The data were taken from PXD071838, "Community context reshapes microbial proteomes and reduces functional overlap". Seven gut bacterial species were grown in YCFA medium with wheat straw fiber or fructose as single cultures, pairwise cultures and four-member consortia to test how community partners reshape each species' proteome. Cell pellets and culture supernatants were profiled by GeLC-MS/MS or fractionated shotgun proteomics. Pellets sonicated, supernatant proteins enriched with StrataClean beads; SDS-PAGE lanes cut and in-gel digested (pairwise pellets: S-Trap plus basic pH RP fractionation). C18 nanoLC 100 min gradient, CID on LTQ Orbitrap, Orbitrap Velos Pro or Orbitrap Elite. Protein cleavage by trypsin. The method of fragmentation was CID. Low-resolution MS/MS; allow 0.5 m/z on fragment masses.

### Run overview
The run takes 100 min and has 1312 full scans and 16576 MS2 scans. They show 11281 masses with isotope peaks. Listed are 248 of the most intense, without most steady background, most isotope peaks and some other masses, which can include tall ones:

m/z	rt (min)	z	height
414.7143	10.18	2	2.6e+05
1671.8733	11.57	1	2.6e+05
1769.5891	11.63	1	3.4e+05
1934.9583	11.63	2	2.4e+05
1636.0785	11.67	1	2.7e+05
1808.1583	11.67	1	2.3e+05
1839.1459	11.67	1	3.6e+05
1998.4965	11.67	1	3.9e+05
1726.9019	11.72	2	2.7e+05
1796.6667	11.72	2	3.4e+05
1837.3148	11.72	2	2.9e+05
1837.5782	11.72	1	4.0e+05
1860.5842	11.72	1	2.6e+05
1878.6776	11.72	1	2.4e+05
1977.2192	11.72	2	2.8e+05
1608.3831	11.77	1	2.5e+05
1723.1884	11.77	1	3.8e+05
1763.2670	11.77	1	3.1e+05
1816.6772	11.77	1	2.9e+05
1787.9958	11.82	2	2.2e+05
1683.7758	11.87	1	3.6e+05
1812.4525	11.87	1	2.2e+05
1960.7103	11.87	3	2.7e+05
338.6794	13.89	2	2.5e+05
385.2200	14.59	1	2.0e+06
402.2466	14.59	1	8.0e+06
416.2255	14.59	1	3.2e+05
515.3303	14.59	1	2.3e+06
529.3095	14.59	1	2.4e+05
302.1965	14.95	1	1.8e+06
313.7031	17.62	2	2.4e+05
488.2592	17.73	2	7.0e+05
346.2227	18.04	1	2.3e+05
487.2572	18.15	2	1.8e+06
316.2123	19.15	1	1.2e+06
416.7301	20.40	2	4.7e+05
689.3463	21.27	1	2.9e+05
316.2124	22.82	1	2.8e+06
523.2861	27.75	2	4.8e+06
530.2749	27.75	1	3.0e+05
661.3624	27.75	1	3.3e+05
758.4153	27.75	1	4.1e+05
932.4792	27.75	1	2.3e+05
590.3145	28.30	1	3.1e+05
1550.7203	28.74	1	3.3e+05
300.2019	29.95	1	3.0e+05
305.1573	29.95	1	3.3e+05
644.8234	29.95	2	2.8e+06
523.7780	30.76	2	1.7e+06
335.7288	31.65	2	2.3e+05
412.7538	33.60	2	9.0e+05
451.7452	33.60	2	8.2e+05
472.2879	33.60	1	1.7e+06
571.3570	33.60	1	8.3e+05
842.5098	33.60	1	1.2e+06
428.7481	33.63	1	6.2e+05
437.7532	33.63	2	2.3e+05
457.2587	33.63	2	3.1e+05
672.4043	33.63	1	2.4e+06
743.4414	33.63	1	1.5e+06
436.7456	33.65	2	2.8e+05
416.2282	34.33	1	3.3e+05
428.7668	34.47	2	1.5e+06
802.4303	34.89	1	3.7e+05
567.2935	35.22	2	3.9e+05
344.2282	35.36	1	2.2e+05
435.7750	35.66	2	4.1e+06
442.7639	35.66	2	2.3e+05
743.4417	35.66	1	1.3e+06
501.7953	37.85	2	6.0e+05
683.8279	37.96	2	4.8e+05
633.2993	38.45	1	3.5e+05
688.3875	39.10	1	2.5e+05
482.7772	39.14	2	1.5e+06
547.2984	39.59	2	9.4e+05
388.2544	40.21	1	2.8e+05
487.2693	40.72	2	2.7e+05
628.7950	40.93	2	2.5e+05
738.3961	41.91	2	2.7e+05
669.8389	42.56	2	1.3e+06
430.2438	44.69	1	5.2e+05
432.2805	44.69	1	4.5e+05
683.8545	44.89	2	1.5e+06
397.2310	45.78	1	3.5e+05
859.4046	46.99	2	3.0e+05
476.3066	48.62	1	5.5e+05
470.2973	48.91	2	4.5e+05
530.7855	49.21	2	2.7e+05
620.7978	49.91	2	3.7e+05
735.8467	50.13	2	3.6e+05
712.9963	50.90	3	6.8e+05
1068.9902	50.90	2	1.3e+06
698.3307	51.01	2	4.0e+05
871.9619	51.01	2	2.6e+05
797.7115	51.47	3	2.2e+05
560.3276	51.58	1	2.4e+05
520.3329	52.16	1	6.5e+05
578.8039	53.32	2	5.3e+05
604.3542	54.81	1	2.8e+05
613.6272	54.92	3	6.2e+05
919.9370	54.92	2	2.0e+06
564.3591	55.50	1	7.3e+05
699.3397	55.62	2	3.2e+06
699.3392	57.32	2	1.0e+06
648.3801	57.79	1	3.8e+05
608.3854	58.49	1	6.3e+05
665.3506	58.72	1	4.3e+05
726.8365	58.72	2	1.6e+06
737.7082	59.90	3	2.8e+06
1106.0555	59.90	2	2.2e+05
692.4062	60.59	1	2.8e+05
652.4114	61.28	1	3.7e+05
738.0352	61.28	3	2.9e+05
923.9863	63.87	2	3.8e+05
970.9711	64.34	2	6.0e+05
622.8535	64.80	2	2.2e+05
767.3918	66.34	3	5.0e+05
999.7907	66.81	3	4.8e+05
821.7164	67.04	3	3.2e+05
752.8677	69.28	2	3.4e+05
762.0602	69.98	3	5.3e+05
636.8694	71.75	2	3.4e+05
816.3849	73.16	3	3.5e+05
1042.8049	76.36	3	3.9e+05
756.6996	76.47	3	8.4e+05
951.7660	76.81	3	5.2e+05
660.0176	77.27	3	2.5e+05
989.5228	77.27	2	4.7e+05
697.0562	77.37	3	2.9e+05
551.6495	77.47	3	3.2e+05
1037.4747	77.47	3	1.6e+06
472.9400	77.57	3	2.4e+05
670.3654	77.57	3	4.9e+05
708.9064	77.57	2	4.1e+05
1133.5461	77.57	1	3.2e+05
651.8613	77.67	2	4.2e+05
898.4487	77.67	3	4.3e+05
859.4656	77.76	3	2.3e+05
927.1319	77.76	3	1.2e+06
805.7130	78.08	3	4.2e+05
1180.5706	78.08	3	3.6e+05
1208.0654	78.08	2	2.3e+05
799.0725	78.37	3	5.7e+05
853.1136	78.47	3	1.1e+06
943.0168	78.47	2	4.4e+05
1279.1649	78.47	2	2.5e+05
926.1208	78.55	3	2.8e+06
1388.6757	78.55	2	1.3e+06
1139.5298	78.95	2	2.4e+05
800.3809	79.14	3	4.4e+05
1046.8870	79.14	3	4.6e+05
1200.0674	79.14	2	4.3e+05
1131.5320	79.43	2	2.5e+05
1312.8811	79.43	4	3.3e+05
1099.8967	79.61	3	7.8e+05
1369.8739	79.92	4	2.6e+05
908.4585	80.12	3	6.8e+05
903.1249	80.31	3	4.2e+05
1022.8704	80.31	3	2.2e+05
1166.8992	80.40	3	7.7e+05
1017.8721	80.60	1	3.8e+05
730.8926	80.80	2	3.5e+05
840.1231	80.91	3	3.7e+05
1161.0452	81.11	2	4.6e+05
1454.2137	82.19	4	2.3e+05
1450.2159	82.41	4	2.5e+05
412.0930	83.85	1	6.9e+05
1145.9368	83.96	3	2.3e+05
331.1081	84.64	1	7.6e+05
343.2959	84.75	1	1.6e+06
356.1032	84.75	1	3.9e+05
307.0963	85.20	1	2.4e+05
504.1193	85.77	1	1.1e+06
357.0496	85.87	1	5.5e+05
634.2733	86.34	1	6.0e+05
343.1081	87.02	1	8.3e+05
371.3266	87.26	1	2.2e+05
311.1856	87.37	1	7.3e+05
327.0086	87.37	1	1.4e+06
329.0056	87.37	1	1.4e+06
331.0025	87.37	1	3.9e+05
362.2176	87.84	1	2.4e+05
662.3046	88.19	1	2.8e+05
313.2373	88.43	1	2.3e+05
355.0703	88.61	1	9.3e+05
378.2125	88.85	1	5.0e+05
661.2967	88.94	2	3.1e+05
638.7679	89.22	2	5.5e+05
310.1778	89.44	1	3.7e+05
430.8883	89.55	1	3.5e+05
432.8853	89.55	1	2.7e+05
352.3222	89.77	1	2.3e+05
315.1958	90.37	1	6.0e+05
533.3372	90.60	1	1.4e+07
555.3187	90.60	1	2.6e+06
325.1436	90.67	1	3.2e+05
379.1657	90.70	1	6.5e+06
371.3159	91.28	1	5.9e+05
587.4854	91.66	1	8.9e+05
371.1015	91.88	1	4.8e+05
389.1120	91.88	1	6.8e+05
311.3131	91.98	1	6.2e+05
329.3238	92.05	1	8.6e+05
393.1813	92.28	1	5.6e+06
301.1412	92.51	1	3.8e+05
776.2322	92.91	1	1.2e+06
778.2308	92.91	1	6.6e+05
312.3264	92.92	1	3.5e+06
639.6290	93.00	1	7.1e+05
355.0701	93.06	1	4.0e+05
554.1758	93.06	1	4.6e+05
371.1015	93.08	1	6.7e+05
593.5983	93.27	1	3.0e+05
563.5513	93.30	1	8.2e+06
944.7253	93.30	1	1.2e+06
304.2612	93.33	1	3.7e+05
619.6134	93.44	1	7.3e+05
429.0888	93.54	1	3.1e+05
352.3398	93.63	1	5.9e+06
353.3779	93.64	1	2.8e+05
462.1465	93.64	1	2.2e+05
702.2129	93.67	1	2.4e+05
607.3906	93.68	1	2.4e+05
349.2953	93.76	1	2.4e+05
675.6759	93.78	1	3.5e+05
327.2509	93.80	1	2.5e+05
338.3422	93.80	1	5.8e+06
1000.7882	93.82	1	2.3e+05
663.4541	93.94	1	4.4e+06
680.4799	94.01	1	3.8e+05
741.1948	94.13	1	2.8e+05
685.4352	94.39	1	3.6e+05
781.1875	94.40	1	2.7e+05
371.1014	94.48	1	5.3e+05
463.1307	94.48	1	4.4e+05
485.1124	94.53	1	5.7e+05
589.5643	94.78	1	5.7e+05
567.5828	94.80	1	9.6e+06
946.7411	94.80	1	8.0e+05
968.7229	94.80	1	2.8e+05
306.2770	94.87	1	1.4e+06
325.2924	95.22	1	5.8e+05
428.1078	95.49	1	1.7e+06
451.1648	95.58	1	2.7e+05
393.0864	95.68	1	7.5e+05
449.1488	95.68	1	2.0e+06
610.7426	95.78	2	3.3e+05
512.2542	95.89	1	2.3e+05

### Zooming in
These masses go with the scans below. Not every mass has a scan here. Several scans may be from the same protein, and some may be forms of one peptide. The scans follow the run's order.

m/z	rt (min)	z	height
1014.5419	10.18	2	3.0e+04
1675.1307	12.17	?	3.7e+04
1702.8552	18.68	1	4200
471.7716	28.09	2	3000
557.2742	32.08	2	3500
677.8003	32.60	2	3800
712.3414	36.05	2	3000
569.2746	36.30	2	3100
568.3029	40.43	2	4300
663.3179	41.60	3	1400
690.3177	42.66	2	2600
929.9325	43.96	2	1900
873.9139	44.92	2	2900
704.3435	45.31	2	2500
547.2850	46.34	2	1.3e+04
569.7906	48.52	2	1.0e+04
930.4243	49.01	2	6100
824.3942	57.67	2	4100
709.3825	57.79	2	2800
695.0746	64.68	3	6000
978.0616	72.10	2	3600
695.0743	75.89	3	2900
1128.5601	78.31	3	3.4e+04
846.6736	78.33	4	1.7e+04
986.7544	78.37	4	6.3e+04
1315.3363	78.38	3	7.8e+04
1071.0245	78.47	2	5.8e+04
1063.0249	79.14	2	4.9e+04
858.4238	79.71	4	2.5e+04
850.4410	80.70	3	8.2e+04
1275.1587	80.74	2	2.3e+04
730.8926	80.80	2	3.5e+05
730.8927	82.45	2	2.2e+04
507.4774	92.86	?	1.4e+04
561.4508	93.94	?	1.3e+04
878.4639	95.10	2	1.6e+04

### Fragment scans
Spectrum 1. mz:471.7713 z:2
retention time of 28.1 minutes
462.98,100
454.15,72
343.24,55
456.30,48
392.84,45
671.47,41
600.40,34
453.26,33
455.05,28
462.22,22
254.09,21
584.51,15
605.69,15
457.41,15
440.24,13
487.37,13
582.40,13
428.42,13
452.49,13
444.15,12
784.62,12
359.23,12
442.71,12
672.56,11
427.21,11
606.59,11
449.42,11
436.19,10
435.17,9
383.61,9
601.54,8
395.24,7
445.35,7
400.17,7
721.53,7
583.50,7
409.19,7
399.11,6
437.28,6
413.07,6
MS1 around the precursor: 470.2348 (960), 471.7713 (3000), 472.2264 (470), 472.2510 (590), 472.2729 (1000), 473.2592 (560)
Peptide: GTISQLPAR (high)
Protein: Small ribosomal subunit protein uS4 (rpsD, A0A1M5ZSR2, Butyrivibrio fibrisolvens)
Fragment ions:
m/z 343.24: y3
m/z 456.30: y4
m/z 584.51: y5
m/z 671.47: y6
m/z 784.62: y7
m/z 392.84: y7++
m/z 359.23: b4
m/z 487.37: b5
m/z 600.40: b6
m/z 582.40: b6-H2O
m/z 462.98: precursor-H2O++
m/z 457.41: y4 13C
m/z 601.54: b6 13C
m/z 672.56: y6 13C

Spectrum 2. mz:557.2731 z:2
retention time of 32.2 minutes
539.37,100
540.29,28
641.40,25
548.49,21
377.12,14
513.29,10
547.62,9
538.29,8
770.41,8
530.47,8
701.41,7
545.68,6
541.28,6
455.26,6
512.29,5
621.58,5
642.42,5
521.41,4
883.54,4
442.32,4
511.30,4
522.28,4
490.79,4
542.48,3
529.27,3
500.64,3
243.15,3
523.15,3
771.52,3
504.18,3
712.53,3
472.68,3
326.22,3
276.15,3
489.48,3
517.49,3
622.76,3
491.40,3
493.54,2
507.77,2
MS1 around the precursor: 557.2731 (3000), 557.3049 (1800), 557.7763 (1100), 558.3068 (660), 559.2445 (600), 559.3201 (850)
Peptide: ETLETYTTR (high)
Protein: Ribonuclease Y (rny, A0A1M5SRB0, Butyrivibrio fibrisolvens)
Fragment ions:
m/z 276.15: y2
m/z 377.12: y3
m/z 540.29: y4
m/z 641.40: y5
m/z 770.41: y6
m/z 883.54: y7
m/z 442.32: y7++
m/z 326.22: b3-H2O
m/z 455.26: b4-H2O
m/z 548.49: precursor-H2O++
m/z 541.28: y4 13C
m/z 642.42: y5 13C
m/z 771.52: y6 13C

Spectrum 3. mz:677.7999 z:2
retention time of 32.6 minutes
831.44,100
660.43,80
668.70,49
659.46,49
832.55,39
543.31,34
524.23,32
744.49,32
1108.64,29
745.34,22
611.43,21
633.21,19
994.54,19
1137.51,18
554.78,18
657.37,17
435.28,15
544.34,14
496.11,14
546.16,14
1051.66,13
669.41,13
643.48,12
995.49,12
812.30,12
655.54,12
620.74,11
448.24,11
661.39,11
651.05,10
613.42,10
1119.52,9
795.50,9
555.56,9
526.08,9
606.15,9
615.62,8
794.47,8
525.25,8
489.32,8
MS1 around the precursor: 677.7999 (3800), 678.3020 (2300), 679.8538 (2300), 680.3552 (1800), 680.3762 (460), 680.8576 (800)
Peptide: DMGGYSSNPEVAK (high)
Protein: ABC-type glycerol-3-phosphate transport system, substrate-binding protein (SAMN02745229_03482, A0A1M6DAI9, Butyrivibrio fibrisolvens)
Fragment ions:
m/z 543.31: y5
m/z 657.37: y6
m/z 744.49: y7
m/z 831.44: y8
m/z 994.54: y9
m/z 1051.66: y10
m/z 1108.64: y11
m/z 554.78: y11++
m/z 524.23: b5
m/z 812.30: b8
m/z 1137.51: b11
m/z 1119.52: b11-H2O
m/z 668.70: precursor-H2O++
m/z 525.25: b5 13C
m/z 544.34: y5 13C
m/z 832.55: y8 13C
m/z 995.49: y9 13C

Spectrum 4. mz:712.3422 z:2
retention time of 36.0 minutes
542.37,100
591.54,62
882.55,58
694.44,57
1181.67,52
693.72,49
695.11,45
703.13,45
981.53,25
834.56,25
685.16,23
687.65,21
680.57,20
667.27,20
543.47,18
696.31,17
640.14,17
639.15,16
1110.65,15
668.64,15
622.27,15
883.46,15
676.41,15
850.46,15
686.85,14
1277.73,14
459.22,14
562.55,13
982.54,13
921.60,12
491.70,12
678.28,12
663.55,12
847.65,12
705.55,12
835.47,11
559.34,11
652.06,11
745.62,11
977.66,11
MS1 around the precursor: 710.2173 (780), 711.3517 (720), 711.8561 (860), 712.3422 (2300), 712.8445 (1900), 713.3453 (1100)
Peptide: IEAEM(+15.99)EYPGQIK (high)
Protein: Ribonuclease Y (rny, A0A1M5SRB0, Butyrivibrio fibrisolvens)
Fragment ions:
m/z 542.37: y5
m/z 705.55: y6
m/z 834.56: y7
m/z 981.53: y8
m/z 1110.65: y9
m/z 1181.67: y10
m/z 591.54: y10++
m/z 882.55: b7
m/z 1277.73: b11
m/z 703.13: precursor-H2O++
m/z 543.47: y5 13C
m/z 835.47: y7 13C
m/z 883.46: b7 13C
m/z 982.54: y8 13C

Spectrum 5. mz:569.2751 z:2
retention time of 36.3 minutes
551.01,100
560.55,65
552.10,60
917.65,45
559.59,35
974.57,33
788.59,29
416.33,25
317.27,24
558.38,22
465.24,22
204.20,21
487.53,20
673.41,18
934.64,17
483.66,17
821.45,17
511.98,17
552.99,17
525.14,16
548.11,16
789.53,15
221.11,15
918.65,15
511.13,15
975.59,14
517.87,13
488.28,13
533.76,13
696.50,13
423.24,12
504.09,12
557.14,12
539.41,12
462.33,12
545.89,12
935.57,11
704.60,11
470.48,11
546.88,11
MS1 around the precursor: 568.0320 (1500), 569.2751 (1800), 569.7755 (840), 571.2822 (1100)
Peptide: unidentified

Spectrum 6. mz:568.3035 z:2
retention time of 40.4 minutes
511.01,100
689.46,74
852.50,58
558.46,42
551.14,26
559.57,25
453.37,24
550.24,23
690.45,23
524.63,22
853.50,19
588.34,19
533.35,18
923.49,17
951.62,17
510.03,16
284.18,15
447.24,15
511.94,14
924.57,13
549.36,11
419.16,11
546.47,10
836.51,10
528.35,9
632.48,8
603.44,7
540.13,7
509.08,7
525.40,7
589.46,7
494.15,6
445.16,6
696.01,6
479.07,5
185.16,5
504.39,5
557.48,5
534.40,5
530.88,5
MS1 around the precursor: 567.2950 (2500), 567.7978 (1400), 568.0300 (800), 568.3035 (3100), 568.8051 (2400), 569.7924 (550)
Peptide: SPVYGVSDIAK (high)
Protein: Ribose transport system permease protein (SAMN02745229_03685, A0A1M6E964, Butyrivibrio fibrisolvens)
Fragment ions:
m/z 533.35: y5
m/z 632.48: y6
m/z 689.46: y7
m/z 852.50: y8
m/z 951.62: y9
m/z 185.16: b2
m/z 284.18: b3
m/z 447.24: b4
m/z 504.39: b5
m/z 603.44: b6
m/z 690.45: b7
m/z 534.40: y5 13C
m/z 853.50: y8 13C

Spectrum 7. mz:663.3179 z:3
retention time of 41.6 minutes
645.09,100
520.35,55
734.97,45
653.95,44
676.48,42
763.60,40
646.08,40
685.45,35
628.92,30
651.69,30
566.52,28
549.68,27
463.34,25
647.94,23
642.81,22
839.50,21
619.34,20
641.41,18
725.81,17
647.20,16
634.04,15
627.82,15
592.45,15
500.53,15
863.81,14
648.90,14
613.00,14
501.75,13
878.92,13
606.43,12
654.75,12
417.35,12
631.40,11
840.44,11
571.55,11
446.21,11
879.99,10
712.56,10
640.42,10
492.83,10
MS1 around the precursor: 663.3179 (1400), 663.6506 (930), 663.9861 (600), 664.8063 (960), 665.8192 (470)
Peptide: KAIEESN(+0.98)GATFYGVGNSSR (medium)
Protein: ABC-type glycerol-3-phosphate transport system, substrate-binding protein (SAMN02745229_03482, A0A1M6DAI9, Butyrivibrio fibrisolvens), if the peptide is right
Fragment ions:
m/z 463.34: y4
m/z 520.35: y5
m/z 619.34: y6
m/z 676.48: y7
m/z 839.50: y8
m/z 685.45: b13++
m/z 734.97: b14++
m/z 763.60: b15++
m/z 640.42: b6-H2O
m/z 641.41: b6-NH3
m/z 492.83: b10-H2O++
m/z 566.52: b11-H2O++
m/z 840.44: y8 13C

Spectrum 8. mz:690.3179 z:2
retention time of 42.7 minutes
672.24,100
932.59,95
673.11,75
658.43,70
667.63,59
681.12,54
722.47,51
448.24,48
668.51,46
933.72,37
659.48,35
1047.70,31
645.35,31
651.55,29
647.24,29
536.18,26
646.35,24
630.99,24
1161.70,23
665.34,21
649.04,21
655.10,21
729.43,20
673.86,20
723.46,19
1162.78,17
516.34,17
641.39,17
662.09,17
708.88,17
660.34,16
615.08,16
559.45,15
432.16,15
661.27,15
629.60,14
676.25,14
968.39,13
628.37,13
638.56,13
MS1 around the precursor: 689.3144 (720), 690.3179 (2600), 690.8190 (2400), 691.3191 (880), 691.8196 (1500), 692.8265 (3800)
Peptide: AM(+15.99)NDPIADM(+15.99)LTR (high)
Protein: Small ribosomal subunit protein uS8 (rpsH, A0A1M5ZSA4, Butyrivibrio fibrisolvens)
Fragment ions:
m/z 651.55: y5
m/z 722.47: y6
m/z 932.59: y8
m/z 1047.70: y9
m/z 1161.70: y10
m/z 655.10: y11++
m/z 448.24: b4
m/z 658.43: b6
m/z 729.43: b7
m/z 641.39: b6-NH3
m/z 681.12: precursor-H2O++
m/z 659.48: b6 13C
m/z 723.46: y6 13C
m/z 933.72: y8 13C
m/z 1162.78: y10 13C

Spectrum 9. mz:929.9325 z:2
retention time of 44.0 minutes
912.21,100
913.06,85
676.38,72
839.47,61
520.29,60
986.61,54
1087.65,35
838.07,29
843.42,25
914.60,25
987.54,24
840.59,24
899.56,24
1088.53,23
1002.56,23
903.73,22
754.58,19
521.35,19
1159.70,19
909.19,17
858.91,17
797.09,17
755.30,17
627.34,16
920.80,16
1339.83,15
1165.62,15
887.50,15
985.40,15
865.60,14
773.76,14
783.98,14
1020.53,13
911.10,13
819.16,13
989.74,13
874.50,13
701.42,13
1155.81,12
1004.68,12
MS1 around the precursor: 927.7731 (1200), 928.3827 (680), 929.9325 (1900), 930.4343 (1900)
Peptide: AIEESNGATFYGVGNSSR (fairly high)
Protein: ABC-type glycerol-3-phosphate transport system, substrate-binding protein (SAMN02745229_03482, A0A1M6DAI9, Butyrivibrio fibrisolvens)
Fragment ions:
m/z 520.29: y5
m/z 676.38: y7
m/z 839.47: y8
m/z 986.61: y9
m/z 1087.65: y10
m/z 838.07: y16++
m/z 701.42: b7
m/z 1020.53: b10
m/z 627.34: b6-NH3
m/z 755.30: b8-NH3
m/z 1002.56: b10-H2O
m/z 1165.62: b11-H2O
m/z 521.35: y5 13C
m/z 840.59: y8 13C
m/z 987.54: y9 13C
m/z 1088.53: y10 13C

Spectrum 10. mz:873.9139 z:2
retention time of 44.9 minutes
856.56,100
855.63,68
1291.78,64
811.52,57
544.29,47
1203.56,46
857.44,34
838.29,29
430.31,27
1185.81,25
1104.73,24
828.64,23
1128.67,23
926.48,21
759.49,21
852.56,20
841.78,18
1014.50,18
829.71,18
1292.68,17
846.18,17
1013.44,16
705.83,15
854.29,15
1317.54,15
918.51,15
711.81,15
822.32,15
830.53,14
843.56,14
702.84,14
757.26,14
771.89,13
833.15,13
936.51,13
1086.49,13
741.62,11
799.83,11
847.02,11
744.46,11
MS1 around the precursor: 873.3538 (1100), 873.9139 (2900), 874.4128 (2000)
Peptide: AIDGVYDSDPAVNPDAK (high)
Protein: Uridylate kinase (pyrH, A0A1M6CBW8, Butyrivibrio fibrisolvens)
Fragment ions:
m/z 430.31: y4
m/z 544.29: y5
m/z 811.52: y8
m/z 926.48: y9
m/z 1013.44: y10
m/z 1128.67: y11
m/z 1291.78: y12
m/z 936.51: b9
m/z 1104.73: b11
m/z 1203.56: b12
m/z 1317.54: b13
m/z 918.51: b9-H2O
m/z 1086.49: b11-H2O
m/z 1292.68: y12 13C

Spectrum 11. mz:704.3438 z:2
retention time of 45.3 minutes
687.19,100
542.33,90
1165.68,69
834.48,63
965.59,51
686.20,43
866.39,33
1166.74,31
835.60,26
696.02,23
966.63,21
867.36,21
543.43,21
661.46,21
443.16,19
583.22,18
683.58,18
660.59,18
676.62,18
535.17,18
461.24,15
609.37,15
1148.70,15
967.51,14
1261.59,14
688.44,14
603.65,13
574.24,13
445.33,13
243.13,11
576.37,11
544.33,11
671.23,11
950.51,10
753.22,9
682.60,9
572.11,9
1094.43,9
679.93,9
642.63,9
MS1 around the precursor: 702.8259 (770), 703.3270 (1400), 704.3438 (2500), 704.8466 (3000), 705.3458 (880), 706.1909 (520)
Against scan 4, the neutral mass is about 16.00 Da lighter. The peaks in common include that scan's y5 and y7. Shifted by that mass: that scan's b7 to 866.39, b11 to 1261.59, y8 to 965.59, y9 to 1094.43, y10 to 1165.68.
Peptide: IEAEMEYPGQIK (high)
Protein: Ribonuclease Y (rny, A0A1M5SRB0, Butyrivibrio fibrisolvens)
Fragment ions:
m/z 445.33: y4
m/z 542.33: y5
m/z 834.48: y7
m/z 965.59: y8
m/z 1094.43: y9
m/z 1165.68: y10
m/z 583.22: y10++
m/z 243.13: b2
m/z 443.16: b4
m/z 574.24: b5
m/z 866.39: b7
m/z 1261.59: b11
m/z 1148.70: b10 or y10-NH3
m/z 543.43: y5 13C
m/z 835.60: y7 13C
m/z 867.36: b7 13C
m/z 966.63: y8 13C
m/z 1166.74: y10 13C

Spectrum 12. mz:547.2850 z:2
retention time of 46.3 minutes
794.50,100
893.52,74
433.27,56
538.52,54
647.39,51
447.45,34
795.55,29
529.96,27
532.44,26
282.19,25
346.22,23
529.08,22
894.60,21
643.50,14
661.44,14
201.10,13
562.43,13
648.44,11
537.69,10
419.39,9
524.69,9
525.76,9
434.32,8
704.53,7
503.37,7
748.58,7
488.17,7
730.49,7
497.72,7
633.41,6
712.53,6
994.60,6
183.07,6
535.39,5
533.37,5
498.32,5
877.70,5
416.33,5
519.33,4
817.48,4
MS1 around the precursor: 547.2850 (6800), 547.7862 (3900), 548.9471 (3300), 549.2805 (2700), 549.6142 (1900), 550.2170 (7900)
Peptide: unidentified

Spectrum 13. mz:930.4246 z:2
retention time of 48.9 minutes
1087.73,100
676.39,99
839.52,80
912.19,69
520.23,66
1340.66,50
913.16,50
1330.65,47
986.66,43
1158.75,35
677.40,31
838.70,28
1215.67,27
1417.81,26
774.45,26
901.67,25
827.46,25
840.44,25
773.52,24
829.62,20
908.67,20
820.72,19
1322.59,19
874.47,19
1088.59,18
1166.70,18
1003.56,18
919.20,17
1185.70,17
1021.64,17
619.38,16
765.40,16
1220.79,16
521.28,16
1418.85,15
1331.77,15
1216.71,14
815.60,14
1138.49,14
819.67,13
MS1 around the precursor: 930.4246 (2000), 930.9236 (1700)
Against scan 9, this peptide measures about 0.98 Da heavier. Recurring here: that scan's y5, y7, y8, y9 and y10.
Peptide: AIEESN(+0.98)GATFYGVGNSSR (fairly high)
Protein: ABC-type glycerol-3-phosphate transport system, substrate-binding protein (SAMN02745229_03482, A0A1M6DAI9, Butyrivibrio fibrisolvens)
Fragment ions:
m/z 520.23: y5
m/z 619.38: y6
m/z 676.39: y7
m/z 839.52: y8
m/z 986.66: y9
m/z 1087.73: y10
m/z 1158.75: y11
m/z 1215.67: y12
m/z 1330.65: y13
m/z 1417.81: y14
m/z 838.70: y16++
m/z 773.52: b8
m/z 874.47: b9
m/z 1021.64: b10
m/z 1340.66: b13
m/z 829.62: y16-H2O++
m/z 1003.56: b10-H2O
m/z 1166.70: b11-H2O
m/z 1322.59: b13-H2O
m/z 521.28: y5 13C
m/z 677.40: y7 13C
m/z 840.44: y8 13C
m/z 1088.59: y10 13C
m/z 1216.71: y12 13C
m/z 1331.77: y13 13C
m/z 1418.85: y14 13C

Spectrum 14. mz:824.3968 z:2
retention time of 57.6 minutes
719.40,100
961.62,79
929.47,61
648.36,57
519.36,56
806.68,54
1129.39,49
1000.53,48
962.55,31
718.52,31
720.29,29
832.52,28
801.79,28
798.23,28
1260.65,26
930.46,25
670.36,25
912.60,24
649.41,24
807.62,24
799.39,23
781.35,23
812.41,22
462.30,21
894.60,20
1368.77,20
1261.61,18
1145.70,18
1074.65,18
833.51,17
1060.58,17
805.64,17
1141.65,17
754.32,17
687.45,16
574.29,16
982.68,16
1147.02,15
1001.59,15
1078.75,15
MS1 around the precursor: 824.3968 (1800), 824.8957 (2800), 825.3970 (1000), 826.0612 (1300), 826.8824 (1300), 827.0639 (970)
Peptide: NSDADALELAEGTVSR (high)
Protein: Zinc-ribbon domain-containing protein (SAMN02745229_03601, A0A1M6DWX7, Butyrivibrio fibrisolvens)
Fragment ions:
m/z 462.30: y4
m/z 519.36: y5
m/z 648.36: y6
m/z 719.40: y7
m/z 832.52: y8
m/z 961.62: y9
m/z 1074.65: y10
m/z 1145.70: y11
m/z 1260.65: y12
m/z 574.29: b6
m/z 687.45: b7
m/z 929.47: b9
m/z 1000.53: b10
m/z 670.36: b7-NH3
m/z 1368.77: b14-H2O
m/z 649.41: y6 13C
m/z 720.29: y7 13C
m/z 833.51: y8 13C
m/z 930.46: b9 13C
m/z 962.55: y9 13C
m/z 1001.59: b10 13C
m/z 1261.61: y12 13C

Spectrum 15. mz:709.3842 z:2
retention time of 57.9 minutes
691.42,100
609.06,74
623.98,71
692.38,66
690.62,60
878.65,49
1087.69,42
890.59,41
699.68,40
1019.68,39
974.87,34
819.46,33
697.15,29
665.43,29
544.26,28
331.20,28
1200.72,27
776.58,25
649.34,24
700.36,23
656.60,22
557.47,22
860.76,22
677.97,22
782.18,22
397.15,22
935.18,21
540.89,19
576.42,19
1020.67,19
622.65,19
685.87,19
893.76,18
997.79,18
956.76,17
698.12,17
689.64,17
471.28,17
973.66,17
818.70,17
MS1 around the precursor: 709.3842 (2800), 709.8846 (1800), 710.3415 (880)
Peptide: AVEVEADM(+15.99)ILLAK (high)
Protein: Uridylate kinase (pyrH, A0A1M6CBW8, Butyrivibrio fibrisolvens)
Fragment ions:
m/z 331.20: y3
m/z 557.47: y5
m/z 819.46: y7
m/z 890.59: y8
m/z 1019.68: y9
m/z 1087.69: b10
m/z 1200.72: b11
m/z 700.36: precursor-H2O++
m/z 1020.67: y9 13C

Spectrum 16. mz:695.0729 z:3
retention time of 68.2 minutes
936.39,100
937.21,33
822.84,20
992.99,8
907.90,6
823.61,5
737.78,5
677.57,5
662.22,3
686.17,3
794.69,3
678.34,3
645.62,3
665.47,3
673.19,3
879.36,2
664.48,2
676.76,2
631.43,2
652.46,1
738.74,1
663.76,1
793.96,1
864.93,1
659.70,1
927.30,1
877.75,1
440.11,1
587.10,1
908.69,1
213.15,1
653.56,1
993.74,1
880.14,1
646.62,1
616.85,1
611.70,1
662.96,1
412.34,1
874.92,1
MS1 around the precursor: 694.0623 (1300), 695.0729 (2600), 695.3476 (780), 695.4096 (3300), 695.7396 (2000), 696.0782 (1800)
Peptide: VLGGLGIAIISTNQGVVTDKK (fairly high)
Protein: Small ribosomal subunit protein uS8 (rpsH, A0A1M5ZSA4, Butyrivibrio fibrisolvens)
Fragment ions:
m/z 645.62: y12++
m/z 737.78: y14++
m/z 822.84: y16++
m/z 879.36: y17++
m/z 936.39: y19++
m/z 992.99: y20++
m/z 662.22: y20+++

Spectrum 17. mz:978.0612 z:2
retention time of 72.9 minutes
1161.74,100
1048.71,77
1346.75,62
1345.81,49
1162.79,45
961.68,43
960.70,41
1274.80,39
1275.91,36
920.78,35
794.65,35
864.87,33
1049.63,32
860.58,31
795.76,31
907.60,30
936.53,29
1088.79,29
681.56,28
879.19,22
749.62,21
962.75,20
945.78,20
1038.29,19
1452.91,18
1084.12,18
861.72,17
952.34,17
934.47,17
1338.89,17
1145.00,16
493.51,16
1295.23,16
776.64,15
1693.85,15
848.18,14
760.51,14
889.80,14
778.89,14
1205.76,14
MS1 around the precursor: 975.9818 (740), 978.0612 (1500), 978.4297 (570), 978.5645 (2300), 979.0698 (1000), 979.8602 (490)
Peptide: VLGGLGIAIISTNQGVVTDK (fairly high)
Protein: Small ribosomal subunit protein uS8 (rpsH, A0A1M5ZSA4, Butyrivibrio fibrisolvens)
Fragment ions:
m/z 860.58: y8
m/z 961.68: y9
m/z 1048.71: y10
m/z 1161.74: y11
m/z 1274.80: y12
m/z 1345.81: y13
m/z 681.56: b8
m/z 794.65: b9
m/z 907.60: b10
m/z 749.62: y15-H2O++
m/z 776.64: b9-H2O
m/z 889.80: b10-H2O
m/z 861.72: y8 13C
m/z 962.75: y9 13C
m/z 1049.63: y10 13C
m/z 1162.79: y11 13C
m/z 1275.91: y12 13C

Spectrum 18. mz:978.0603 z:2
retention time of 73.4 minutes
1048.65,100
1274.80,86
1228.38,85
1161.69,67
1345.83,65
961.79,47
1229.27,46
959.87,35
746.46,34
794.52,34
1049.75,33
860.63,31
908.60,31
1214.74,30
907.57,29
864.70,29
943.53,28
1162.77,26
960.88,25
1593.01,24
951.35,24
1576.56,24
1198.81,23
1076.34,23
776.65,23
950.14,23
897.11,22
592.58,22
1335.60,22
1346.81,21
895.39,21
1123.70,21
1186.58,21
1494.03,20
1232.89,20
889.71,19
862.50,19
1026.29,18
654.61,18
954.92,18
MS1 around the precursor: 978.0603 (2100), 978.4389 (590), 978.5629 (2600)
The same precursor as scan 17 and at about the same time. Recurring here: scan 17's b9, b10, y8, y10, y11, y12 and y13.
Peptide: VLGGLGIAIISTNQGVVTDK (fairly high)
Protein: Small ribosomal subunit protein uS8 (rpsH, A0A1M5ZSA4, Butyrivibrio fibrisolvens)
Fragment ions:
m/z 746.46: y7
m/z 860.63: y8
m/z 1048.65: y10
m/z 1161.69: y11
m/z 1274.80: y12
m/z 1345.83: y13
m/z 794.52: b9
m/z 907.57: b10
m/z 1494.03: b16
m/z 1593.01: b17
m/z 943.53: y9-H2O
m/z 592.58: b7-H2O
m/z 776.65: b9-H2O
m/z 889.71: b10-H2O
m/z 1049.75: y10 13C
m/z 1162.77: y11 13C
m/z 1346.81: y13 13C

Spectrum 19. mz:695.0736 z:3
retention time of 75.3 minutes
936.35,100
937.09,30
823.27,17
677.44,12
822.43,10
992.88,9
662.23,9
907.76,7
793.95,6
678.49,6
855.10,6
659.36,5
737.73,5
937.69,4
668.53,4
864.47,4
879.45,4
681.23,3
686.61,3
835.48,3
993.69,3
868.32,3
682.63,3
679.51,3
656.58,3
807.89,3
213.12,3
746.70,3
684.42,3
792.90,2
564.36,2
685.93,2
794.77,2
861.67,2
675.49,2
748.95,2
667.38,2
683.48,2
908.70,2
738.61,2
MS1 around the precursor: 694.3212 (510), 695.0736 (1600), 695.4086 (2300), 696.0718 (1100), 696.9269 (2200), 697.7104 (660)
The same precursor as scan 16, but 7 min later. Recurring here: scan 16's y16++, y19++, y20++ and y20+++.
Peptide: VLGGLGIAIISTNQGVVTDKK (high)
Protein: Small ribosomal subunit protein uS8 (rpsH, A0A1M5ZSA4, Butyrivibrio fibrisolvens)
Fragment ions:
m/z 793.95: y15++
m/z 822.43: y16++
m/z 936.35: y19++
m/z 992.88: y20++
m/z 662.23: y20+++
m/z 213.12: b2

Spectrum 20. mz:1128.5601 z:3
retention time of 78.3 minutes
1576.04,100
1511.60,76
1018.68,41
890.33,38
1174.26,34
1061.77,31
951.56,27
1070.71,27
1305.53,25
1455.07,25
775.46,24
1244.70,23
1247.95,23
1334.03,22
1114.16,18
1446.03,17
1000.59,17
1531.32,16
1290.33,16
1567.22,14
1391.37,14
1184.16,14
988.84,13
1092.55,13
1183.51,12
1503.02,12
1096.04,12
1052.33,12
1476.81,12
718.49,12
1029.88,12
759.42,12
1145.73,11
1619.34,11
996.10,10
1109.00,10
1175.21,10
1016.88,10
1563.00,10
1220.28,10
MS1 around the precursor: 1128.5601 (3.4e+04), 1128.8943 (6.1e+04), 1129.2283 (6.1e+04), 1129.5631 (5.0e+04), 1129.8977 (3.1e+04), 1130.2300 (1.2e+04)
Peptide: IFEQLQADSLKEEGTFAMTLIQDGNQIESK (fairly high)
Protein: ABC-type glycerol-3-phosphate transport system, substrate-binding protein (SAMN02745229_03482, A0A1M6DAI9, Butyrivibrio fibrisolvens)
Fragment ions:
m/z 718.49: y6
m/z 775.46: y7
m/z 890.33: y8
m/z 1018.68: y9
m/z 1244.70: y11
m/z 1476.81: y13
m/z 1220.28: y22++
m/z 759.42: b6
m/z 1145.73: b10
m/z 1070.71: b19++
m/z 1183.51: b21++
m/z 1247.95: b22++
m/z 1305.53: b23++
m/z 1334.03: b24++
m/z 1455.07: b26++
m/z 1511.60: b27++
m/z 1576.04: b28++
m/z 1619.34: b29++
m/z 1000.59: y9-H2O
m/z 1061.77: b19-H2O++

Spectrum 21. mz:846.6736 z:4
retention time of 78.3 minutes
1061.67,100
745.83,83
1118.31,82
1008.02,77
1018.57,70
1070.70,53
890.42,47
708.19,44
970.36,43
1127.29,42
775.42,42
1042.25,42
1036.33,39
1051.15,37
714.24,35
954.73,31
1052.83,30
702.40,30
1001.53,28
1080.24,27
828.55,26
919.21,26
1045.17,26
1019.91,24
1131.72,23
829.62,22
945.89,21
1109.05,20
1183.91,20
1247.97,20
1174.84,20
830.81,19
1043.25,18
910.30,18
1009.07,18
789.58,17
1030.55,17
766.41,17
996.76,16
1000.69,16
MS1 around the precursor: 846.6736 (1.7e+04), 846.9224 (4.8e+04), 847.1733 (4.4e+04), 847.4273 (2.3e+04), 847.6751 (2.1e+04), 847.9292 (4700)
The same neutral mass as scan 20, at another charge and at about the same time. Recurring here: that scan's b19++, b21++, b22++, y7, y8 and y9.
Peptide: IFEQLQADSLKEEGTFAMTLIQDGNQIESK (fairly high)
Protein: ABC-type glycerol-3-phosphate transport system, substrate-binding protein (SAMN02745229_03482, A0A1M6DAI9, Butyrivibrio fibrisolvens)
Fragment ions:
m/z 775.42: y7
m/z 890.42: y8
m/z 1018.57: y9
m/z 1131.72: y10
m/z 1042.25: y28+++
m/z 766.41: b13++
m/z 919.21: b16++
m/z 954.73: b17++
m/z 1019.91: b18++
m/z 1070.70: b19++
m/z 1127.29: b20++
m/z 1183.91: b21++
m/z 1247.97: b22++
m/z 1001.53: y9-NH3
m/z 1174.84: b21-H2O++

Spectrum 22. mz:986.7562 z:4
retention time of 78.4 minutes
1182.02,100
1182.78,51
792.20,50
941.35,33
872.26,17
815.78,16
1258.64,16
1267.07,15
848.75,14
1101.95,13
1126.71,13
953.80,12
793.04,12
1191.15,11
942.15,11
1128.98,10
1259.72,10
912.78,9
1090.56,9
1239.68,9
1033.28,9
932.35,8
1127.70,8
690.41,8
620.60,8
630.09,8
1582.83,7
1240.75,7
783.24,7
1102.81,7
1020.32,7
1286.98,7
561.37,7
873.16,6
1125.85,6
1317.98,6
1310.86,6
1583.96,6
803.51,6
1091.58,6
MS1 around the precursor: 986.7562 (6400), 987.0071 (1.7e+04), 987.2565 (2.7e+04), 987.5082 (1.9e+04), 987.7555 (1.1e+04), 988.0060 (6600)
Peptide: APAAIGPYSQGIIAGDFLYASGQIPINPATGEIEGEDIK (fairly high)
Protein: Reactive intermediate/imine deaminase (SAMN02745229_02671, A0A1M5ZUL1, Butyrivibrio fibrisolvens)
Fragment ions:
m/z 561.37: y5
m/z 690.41: y6
m/z 803.51: y7
m/z 932.35: y8
m/z 1090.56: y10
m/z 1258.64: y12
m/z 630.09: y12++
m/z 1582.83: y15
m/z 792.20: y15++
m/z 848.75: y16++
m/z 912.78: y17++
m/z 941.35: y18++
m/z 1020.32: y20++
m/z 1101.95: y21++
m/z 1317.98: y25++
m/z 1126.71: b12
m/z 1239.68: b13
m/z 1310.86: b14
m/z 872.26: b18++
m/z 953.80: b19++
m/z 1182.02: b24++
m/z 1286.98: b26++
m/z 1091.58: y10 13C
m/z 1127.70: b12 13C
m/z 1240.75: b13 13C
m/z 1259.72: y12 13C
m/z 1583.96: y15 13C

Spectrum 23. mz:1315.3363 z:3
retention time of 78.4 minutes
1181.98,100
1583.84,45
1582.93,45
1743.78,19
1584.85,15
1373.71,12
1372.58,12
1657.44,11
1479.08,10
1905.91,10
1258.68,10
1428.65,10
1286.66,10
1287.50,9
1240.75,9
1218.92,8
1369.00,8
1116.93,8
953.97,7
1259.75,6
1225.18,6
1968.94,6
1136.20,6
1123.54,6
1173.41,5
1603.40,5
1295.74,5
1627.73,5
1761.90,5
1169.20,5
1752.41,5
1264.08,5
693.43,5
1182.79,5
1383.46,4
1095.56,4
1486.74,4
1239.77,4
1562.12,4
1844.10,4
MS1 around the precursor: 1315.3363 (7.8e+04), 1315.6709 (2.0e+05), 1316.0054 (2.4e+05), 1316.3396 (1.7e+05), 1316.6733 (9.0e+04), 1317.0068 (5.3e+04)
Same neutral mass as scan 22, in a different charge state and at about the same time. The peaks in common include that scan's b13, b24++, b26++, y12 and y15.
Peptide: APAAIGPYSQGIIAGDFLYASGQIPINPATGEIEGEDIK (low)
Protein: Reactive intermediate/imine deaminase (SAMN02745229_02671, A0A1M5ZUL1, Butyrivibrio fibrisolvens), if the peptide is right
Fragment ions:
m/z 1258.68: y12
m/z 1372.58: y13
m/z 1582.93: y15
m/z 1239.77: b13
m/z 1905.91: b19
m/z 1181.98: b24++
m/z 1286.66: b26++
m/z 1627.73: b33++
m/z 1240.75: y12-H2O
m/z 1844.10: y36-H2O++
m/z 1383.46: b28-H2O++
m/z 1259.75: y12 13C
m/z 1373.71: y13 13C
m/z 1583.84: y15 13C

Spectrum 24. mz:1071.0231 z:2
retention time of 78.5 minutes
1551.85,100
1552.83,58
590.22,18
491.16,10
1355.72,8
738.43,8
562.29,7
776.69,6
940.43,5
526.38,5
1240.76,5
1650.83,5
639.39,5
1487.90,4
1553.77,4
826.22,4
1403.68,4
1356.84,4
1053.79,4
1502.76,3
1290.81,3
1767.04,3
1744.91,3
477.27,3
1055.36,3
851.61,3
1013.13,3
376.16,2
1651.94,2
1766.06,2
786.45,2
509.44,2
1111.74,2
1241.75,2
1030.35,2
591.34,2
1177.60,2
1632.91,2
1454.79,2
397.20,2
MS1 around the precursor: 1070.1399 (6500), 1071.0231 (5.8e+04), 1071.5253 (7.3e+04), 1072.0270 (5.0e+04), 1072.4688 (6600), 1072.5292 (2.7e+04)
Peptide: DM(+15.99)IDVPVDEM(+15.99)LIVELYSK (high)
Protein: Small ribosomal subunit protein uS4 (rpsD, A0A1M5ZSR2, Butyrivibrio fibrisolvens)
Fragment ions:
m/z 397.20: y3
m/z 639.39: y5
m/z 738.43: y6
m/z 851.61: y7
m/z 1111.74: y9
m/z 1240.76: y10
m/z 1355.72: y11
m/z 1454.79: y12
m/z 1551.85: y13
m/z 776.69: y13++
m/z 1650.83: y14
m/z 826.22: y14++
m/z 1766.06: y15
m/z 376.16: b3
m/z 491.16: b4
m/z 590.22: b5
m/z 786.45: b7
m/z 1030.35: b9
m/z 1177.60: b10
m/z 1403.68: b12
m/z 1502.76: b13
m/z 1744.91: b15
m/z 1632.91: y14-H2O
m/z 562.29: a5
m/z 591.34: b5 13C
m/z 1241.75: y10 13C
m/z 1356.84: y11 13C
m/z 1552.83: y13 13C
m/z 1651.94: y14 13C
m/z 1767.04: y15 13C

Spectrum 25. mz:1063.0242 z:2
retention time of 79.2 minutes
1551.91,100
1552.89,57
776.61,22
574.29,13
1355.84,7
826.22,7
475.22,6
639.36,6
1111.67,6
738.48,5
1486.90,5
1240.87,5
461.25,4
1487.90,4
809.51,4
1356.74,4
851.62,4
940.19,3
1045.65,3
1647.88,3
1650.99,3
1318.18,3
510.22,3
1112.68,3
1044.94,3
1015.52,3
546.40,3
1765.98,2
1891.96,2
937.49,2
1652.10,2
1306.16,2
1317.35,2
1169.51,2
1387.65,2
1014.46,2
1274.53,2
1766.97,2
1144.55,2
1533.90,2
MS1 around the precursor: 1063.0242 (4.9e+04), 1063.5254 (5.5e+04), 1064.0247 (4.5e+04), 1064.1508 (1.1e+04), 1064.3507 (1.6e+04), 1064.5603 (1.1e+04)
Relative to scan 24, the neutral mass is about 16.00 Da lighter. The peaks in common include scan 24's y9, y10, y11, y13, y13++, y14, y14++ and y15. Moved by the same mass: scan 24's b4 to 475.22, b5 to 574.29, b9 to 1014.46, b12 to 1387.65, b13 to 1486.90.
Peptide: DMIDVPVDEM(+15.99)LIVELYSK (high)
Protein: Small ribosomal subunit protein uS4 (rpsD, A0A1M5ZSR2, Butyrivibrio fibrisolvens)
Fragment ions:
m/z 510.22: y4
m/z 639.36: y5
m/z 738.48: y6
m/z 851.62: y7
m/z 1111.67: y9
m/z 1240.87: y10
m/z 1355.84: y11
m/z 1551.91: y13
m/z 776.61: y13++
m/z 1650.99: y14
m/z 826.22: y14++
m/z 1765.98: y15
m/z 940.19: y16++
m/z 475.22: b4
m/z 574.29: b5
m/z 1014.46: b9
m/z 1274.53: b11
m/z 1387.65: b12
m/z 1486.90: b13
m/z 1891.96: b16
m/z 1533.90: y13-H2O
m/z 546.40: a5
m/z 1112.68: y9 13C
m/z 1356.74: y11 13C
m/z 1487.90: b13 13C
m/z 1552.89: y13 13C
m/z 1652.10: y14 13C
m/z 1766.97: y15 13C

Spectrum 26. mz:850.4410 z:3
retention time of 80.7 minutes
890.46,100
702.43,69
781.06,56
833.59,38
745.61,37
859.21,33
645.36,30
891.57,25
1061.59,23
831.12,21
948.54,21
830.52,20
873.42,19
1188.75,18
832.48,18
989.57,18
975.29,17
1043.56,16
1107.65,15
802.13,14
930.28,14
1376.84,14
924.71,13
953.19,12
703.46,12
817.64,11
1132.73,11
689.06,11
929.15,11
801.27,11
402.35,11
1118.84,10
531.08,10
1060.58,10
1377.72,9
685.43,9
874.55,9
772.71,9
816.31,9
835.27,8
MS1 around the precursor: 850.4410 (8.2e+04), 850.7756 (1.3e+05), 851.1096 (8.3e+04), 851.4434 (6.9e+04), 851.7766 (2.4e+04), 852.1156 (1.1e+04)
Peptide: LSIYNMLLLADEIAVGMGNENLR (high)
Protein: Uncharacterized protein (SAMN02745229_00059, A0A1M5PPQ2, Butyrivibrio fibrisolvens)
Fragment ions:
m/z 402.35: y3
m/z 645.36: y5
m/z 702.43: y6
m/z 833.59: y7
m/z 890.46: y8
m/z 989.57: y9
m/z 1060.58: y10
m/z 801.27: y15++
m/z 1118.84: y20++
m/z 948.54: b8
m/z 1061.59: b9
m/z 1132.73: b10
m/z 1376.84: b12
m/z 689.06: b12++
m/z 745.61: b13++
m/z 781.06: b14++
m/z 830.52: b15++
m/z 859.21: b16++
m/z 924.71: b17++
m/z 953.19: b18++
m/z 685.43: y6-NH3
m/z 873.42: y8-NH3
m/z 1043.56: y10-NH3 or b9-H2O
m/z 703.46: y6 13C
m/z 874.55: y8-NH3 13C
m/z 891.57: y8 13C
m/z 1377.72: b12 13C

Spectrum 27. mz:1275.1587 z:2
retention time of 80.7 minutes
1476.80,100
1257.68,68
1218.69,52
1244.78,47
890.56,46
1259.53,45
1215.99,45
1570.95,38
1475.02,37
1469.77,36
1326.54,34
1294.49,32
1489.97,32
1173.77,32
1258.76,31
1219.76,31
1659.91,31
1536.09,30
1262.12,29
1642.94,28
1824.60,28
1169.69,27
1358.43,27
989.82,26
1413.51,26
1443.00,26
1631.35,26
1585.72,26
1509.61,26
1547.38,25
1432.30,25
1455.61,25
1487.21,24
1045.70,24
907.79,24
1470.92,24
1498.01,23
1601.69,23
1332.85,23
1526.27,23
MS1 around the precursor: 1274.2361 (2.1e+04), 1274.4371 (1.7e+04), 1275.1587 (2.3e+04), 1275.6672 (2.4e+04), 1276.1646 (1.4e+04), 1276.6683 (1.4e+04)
Peptide: LSIYNMLLLADEIAVGMGNENLR (fairly high)
Protein: Uncharacterized protein (SAMN02745229_00059, A0A1M5PPQ2, Butyrivibrio fibrisolvens)
Fragment ions:
m/z 890.56: y8
m/z 989.82: y9
m/z 1173.77: y11
m/z 1218.69: y22++
m/z 1489.97: b13
m/z 1659.91: b15
m/z 1642.94: b15-NH3

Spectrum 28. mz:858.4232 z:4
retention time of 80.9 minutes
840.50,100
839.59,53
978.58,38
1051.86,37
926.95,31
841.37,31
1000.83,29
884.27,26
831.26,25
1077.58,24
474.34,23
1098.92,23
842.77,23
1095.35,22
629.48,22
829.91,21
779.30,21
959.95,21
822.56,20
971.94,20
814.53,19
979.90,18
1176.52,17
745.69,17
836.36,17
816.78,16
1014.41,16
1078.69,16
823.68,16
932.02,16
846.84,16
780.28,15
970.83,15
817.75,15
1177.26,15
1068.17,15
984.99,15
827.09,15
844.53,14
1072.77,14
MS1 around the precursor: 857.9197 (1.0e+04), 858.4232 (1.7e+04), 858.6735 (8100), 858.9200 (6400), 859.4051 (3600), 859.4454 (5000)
Peptide: not identified

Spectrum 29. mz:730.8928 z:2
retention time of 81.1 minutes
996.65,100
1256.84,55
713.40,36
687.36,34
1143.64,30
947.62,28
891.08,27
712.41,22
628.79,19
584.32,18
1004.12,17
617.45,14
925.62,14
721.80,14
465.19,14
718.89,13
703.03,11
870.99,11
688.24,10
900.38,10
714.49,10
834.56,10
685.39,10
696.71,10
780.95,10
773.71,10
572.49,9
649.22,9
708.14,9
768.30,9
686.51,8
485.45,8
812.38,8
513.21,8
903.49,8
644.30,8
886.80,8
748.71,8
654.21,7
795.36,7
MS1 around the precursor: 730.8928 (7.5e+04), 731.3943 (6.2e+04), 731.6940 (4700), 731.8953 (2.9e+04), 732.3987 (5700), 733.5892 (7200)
Peptide: ELQVGGEVLAFIW (high)
Protein: Small ribosomal subunit protein uS8 (rpsH, A0A1M5ZSA4, Butyrivibrio fibrisolvens)
Fragment ions:
m/z 465.19: y3
m/z 649.22: y5
m/z 748.71: y6
m/z 584.32: b6
m/z 713.40: b7
m/z 812.38: b8
m/z 925.62: b9
m/z 996.65: b10
m/z 1143.64: b11
m/z 1256.84: b12
m/z 795.36: b8-NH3
m/z 685.39: a7
m/z 721.80: precursor-H2O++
m/z 714.49: b7 13C

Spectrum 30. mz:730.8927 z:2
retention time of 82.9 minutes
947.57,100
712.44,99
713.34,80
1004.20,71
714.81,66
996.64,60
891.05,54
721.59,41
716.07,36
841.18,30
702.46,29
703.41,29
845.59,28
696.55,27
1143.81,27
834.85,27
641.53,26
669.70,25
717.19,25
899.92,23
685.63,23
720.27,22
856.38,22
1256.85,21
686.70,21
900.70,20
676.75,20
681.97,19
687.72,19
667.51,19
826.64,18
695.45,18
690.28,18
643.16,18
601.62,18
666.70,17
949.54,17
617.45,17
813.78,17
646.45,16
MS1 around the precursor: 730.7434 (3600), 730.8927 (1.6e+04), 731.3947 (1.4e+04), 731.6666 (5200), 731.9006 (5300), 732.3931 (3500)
Same precursor as scan 29, but 2 min later. Recurring here: scan 29's b10, b11 and b12.
Peptide: ELQVGGEVLAFIW (fairly high)
Protein: Small ribosomal subunit protein uS8 (rpsH, A0A1M5ZSA4, Butyrivibrio fibrisolvens)
Fragment ions:
m/z 996.64: b10
m/z 1143.81: b11
m/z 1256.85: b12
m/z 695.45: b7-H2O
m/z 721.59: precursor-H2O++

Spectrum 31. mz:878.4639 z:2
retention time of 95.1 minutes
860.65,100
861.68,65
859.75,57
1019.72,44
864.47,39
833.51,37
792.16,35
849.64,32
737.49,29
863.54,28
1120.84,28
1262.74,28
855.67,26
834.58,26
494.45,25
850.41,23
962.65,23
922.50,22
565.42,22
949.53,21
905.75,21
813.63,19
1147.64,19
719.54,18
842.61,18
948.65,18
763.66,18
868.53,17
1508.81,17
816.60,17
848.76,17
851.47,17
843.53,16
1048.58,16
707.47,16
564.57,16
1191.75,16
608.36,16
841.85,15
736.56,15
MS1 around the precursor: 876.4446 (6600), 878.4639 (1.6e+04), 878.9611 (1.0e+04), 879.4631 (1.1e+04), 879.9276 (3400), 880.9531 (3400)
Peptide: TYIEETGGANIIFVTK (fairly high)
Protein: branched-chain-amino-acid transaminase (SAMN02745229_02209, A0A1M5ZF97, Butyrivibrio fibrisolvens)
Fragment ions:
m/z 494.45: y4
m/z 834.58: y7
m/z 905.75: y8
m/z 962.65: y9
m/z 1019.72: y10
m/z 1120.84: y11
m/z 737.49: b6
m/z 922.50: b9
m/z 1262.74: b12
m/z 1508.81: b14
m/z 816.60: y7-H2O
m/z 719.54: b6-H2O
m/z 833.51: b8-H2O
m/z 608.36: a5

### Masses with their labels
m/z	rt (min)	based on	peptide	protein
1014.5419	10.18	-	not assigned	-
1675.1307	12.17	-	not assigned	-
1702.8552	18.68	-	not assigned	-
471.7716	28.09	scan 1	GTISQLPAR	rpsD
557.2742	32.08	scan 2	ETLETYTTR	rny
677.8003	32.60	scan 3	DMGGYSSNPEVAK	ABC-type glycerol-3-phosphate transport system, substrate-binding protein (A0A1M6DAI9)
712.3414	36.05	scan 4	IEAEM(+15.99)EYPGQIK	rny
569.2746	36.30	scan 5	not assigned	-
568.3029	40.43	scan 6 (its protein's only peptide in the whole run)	SPVYGVSDIAK	Ribose transport system permease protein (A0A1M6E964) (rests on one peptide)
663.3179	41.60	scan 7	KAIEESN(+0.98)GATFYGVGNSSR (uncertain)	ABC-type glycerol-3-phosphate transport system, substrate-binding protein (A0A1M6DAI9), if the peptide is right
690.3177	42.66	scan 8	AM(+15.99)NDPIADM(+15.99)LTR	rpsH
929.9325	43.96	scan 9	AIEESNGATFYGVGNSSR	ABC-type glycerol-3-phosphate transport system, substrate-binding protein (A0A1M6DAI9)
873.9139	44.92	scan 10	AIDGVYDSDPAVNPDAK	pyrH
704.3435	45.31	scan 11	IEAEMEYPGQIK	rny
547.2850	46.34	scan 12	not assigned	-
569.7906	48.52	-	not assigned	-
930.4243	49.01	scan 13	AIEESN(+0.98)GATFYGVGNSSR	ABC-type glycerol-3-phosphate transport system, substrate-binding protein (A0A1M6DAI9)
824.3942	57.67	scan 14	NSDADALELAEGTVSR	Zinc-ribbon domain-containing protein (A0A1M6DWX7)
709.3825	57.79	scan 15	AVEVEADM(+15.99)ILLAK	pyrH
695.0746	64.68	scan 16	VLGGLGIAIISTNQGVVTDKK	rpsH
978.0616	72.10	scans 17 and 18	VLGGLGIAIISTNQGVVTDK	rpsH
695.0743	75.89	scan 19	VLGGLGIAIISTNQGVVTDKK	rpsH
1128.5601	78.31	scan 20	IFEQLQADSLKEEGTFAMTLIQDGNQIESK	ABC-type glycerol-3-phosphate transport system, substrate-binding protein (A0A1M6DAI9)
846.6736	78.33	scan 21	IFEQLQADSLKEEGTFAMTLIQDGNQIESK	ABC-type glycerol-3-phosphate transport system, substrate-binding protein (A0A1M6DAI9)
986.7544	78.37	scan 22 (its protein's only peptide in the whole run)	APAAIGPYSQGIIAGDFLYASGQIPINPATGEIEGEDIK	Reactive intermediate/imine deaminase (A0A1M5ZUL1) (rests on one peptide)
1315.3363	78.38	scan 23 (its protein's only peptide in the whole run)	APAAIGPYSQGIIAGDFLYASGQIPINPATGEIEGEDIK (uncertain)	Reactive intermediate/imine deaminase (A0A1M5ZUL1), if the peptide is right (rests on one peptide)
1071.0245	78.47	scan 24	DM(+15.99)IDVPVDEM(+15.99)LIVELYSK	rpsD
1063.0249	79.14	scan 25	DMIDVPVDEM(+15.99)LIVELYSK	rpsD
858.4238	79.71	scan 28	not assigned	-
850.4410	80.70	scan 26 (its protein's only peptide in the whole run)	LSIYNMLLLADEIAVGMGNENLR	Uncharacterized protein (A0A1M5PPQ2) (rests on one peptide)
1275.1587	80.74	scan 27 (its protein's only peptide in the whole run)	LSIYNMLLLADEIAVGMGNENLR	Uncharacterized protein (A0A1M5PPQ2) (rests on one peptide)
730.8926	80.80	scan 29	ELQVGGEVLAFIW	rpsH
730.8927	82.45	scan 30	ELQVGGEVLAFIW	rpsH
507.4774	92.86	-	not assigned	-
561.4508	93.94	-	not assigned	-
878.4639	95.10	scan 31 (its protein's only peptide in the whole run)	TYIEETGGANIIFVTK	branched-chain-amino-acid transaminase (A0A1M5ZF97) (rests on one peptide)

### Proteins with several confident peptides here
- Scans 1, 24 and 25: 2 peptides of Small ribosomal subunit protein uS4 (rpsD, A0A1M5ZSR2, Butyrivibrio fibrisolvens). These scans cover residues 171-197 of its 197 residues.
- Scans 2, 4 and 11: 2 peptides of Ribonuclease Y (rny, A0A1M5SRB0, Butyrivibrio fibrisolvens). These scans cover residues 435-443 and 494-505 of its 519 residues.
- Scans 3, 9, 13, 20 and 21: 3 peptides of ABC-type glycerol-3-phosphate transport system, substrate-binding protein (SAMN02745229_03482, A0A1M6DAI9, Butyrivibrio fibrisolvens). These scans cover residues 82-99, 132-161 and 396-408 of its 477 residues. Scan 7 may belong here too.
- Scans 8, 16, 17, 18, 19, 29 and 30: 4 peptides of Small ribosomal subunit protein uS8 (rpsH, A0A1M5ZSA4, Butyrivibrio fibrisolvens). These scans cover residues 2-13, 98-118 and 121-133 of its 133 residues.
- Scans 10 and 15: 2 peptides of Uridylate kinase (pyrH, A0A1M6CBW8, Butyrivibrio fibrisolvens). These scans cover residues 142-171 of its 230 residues.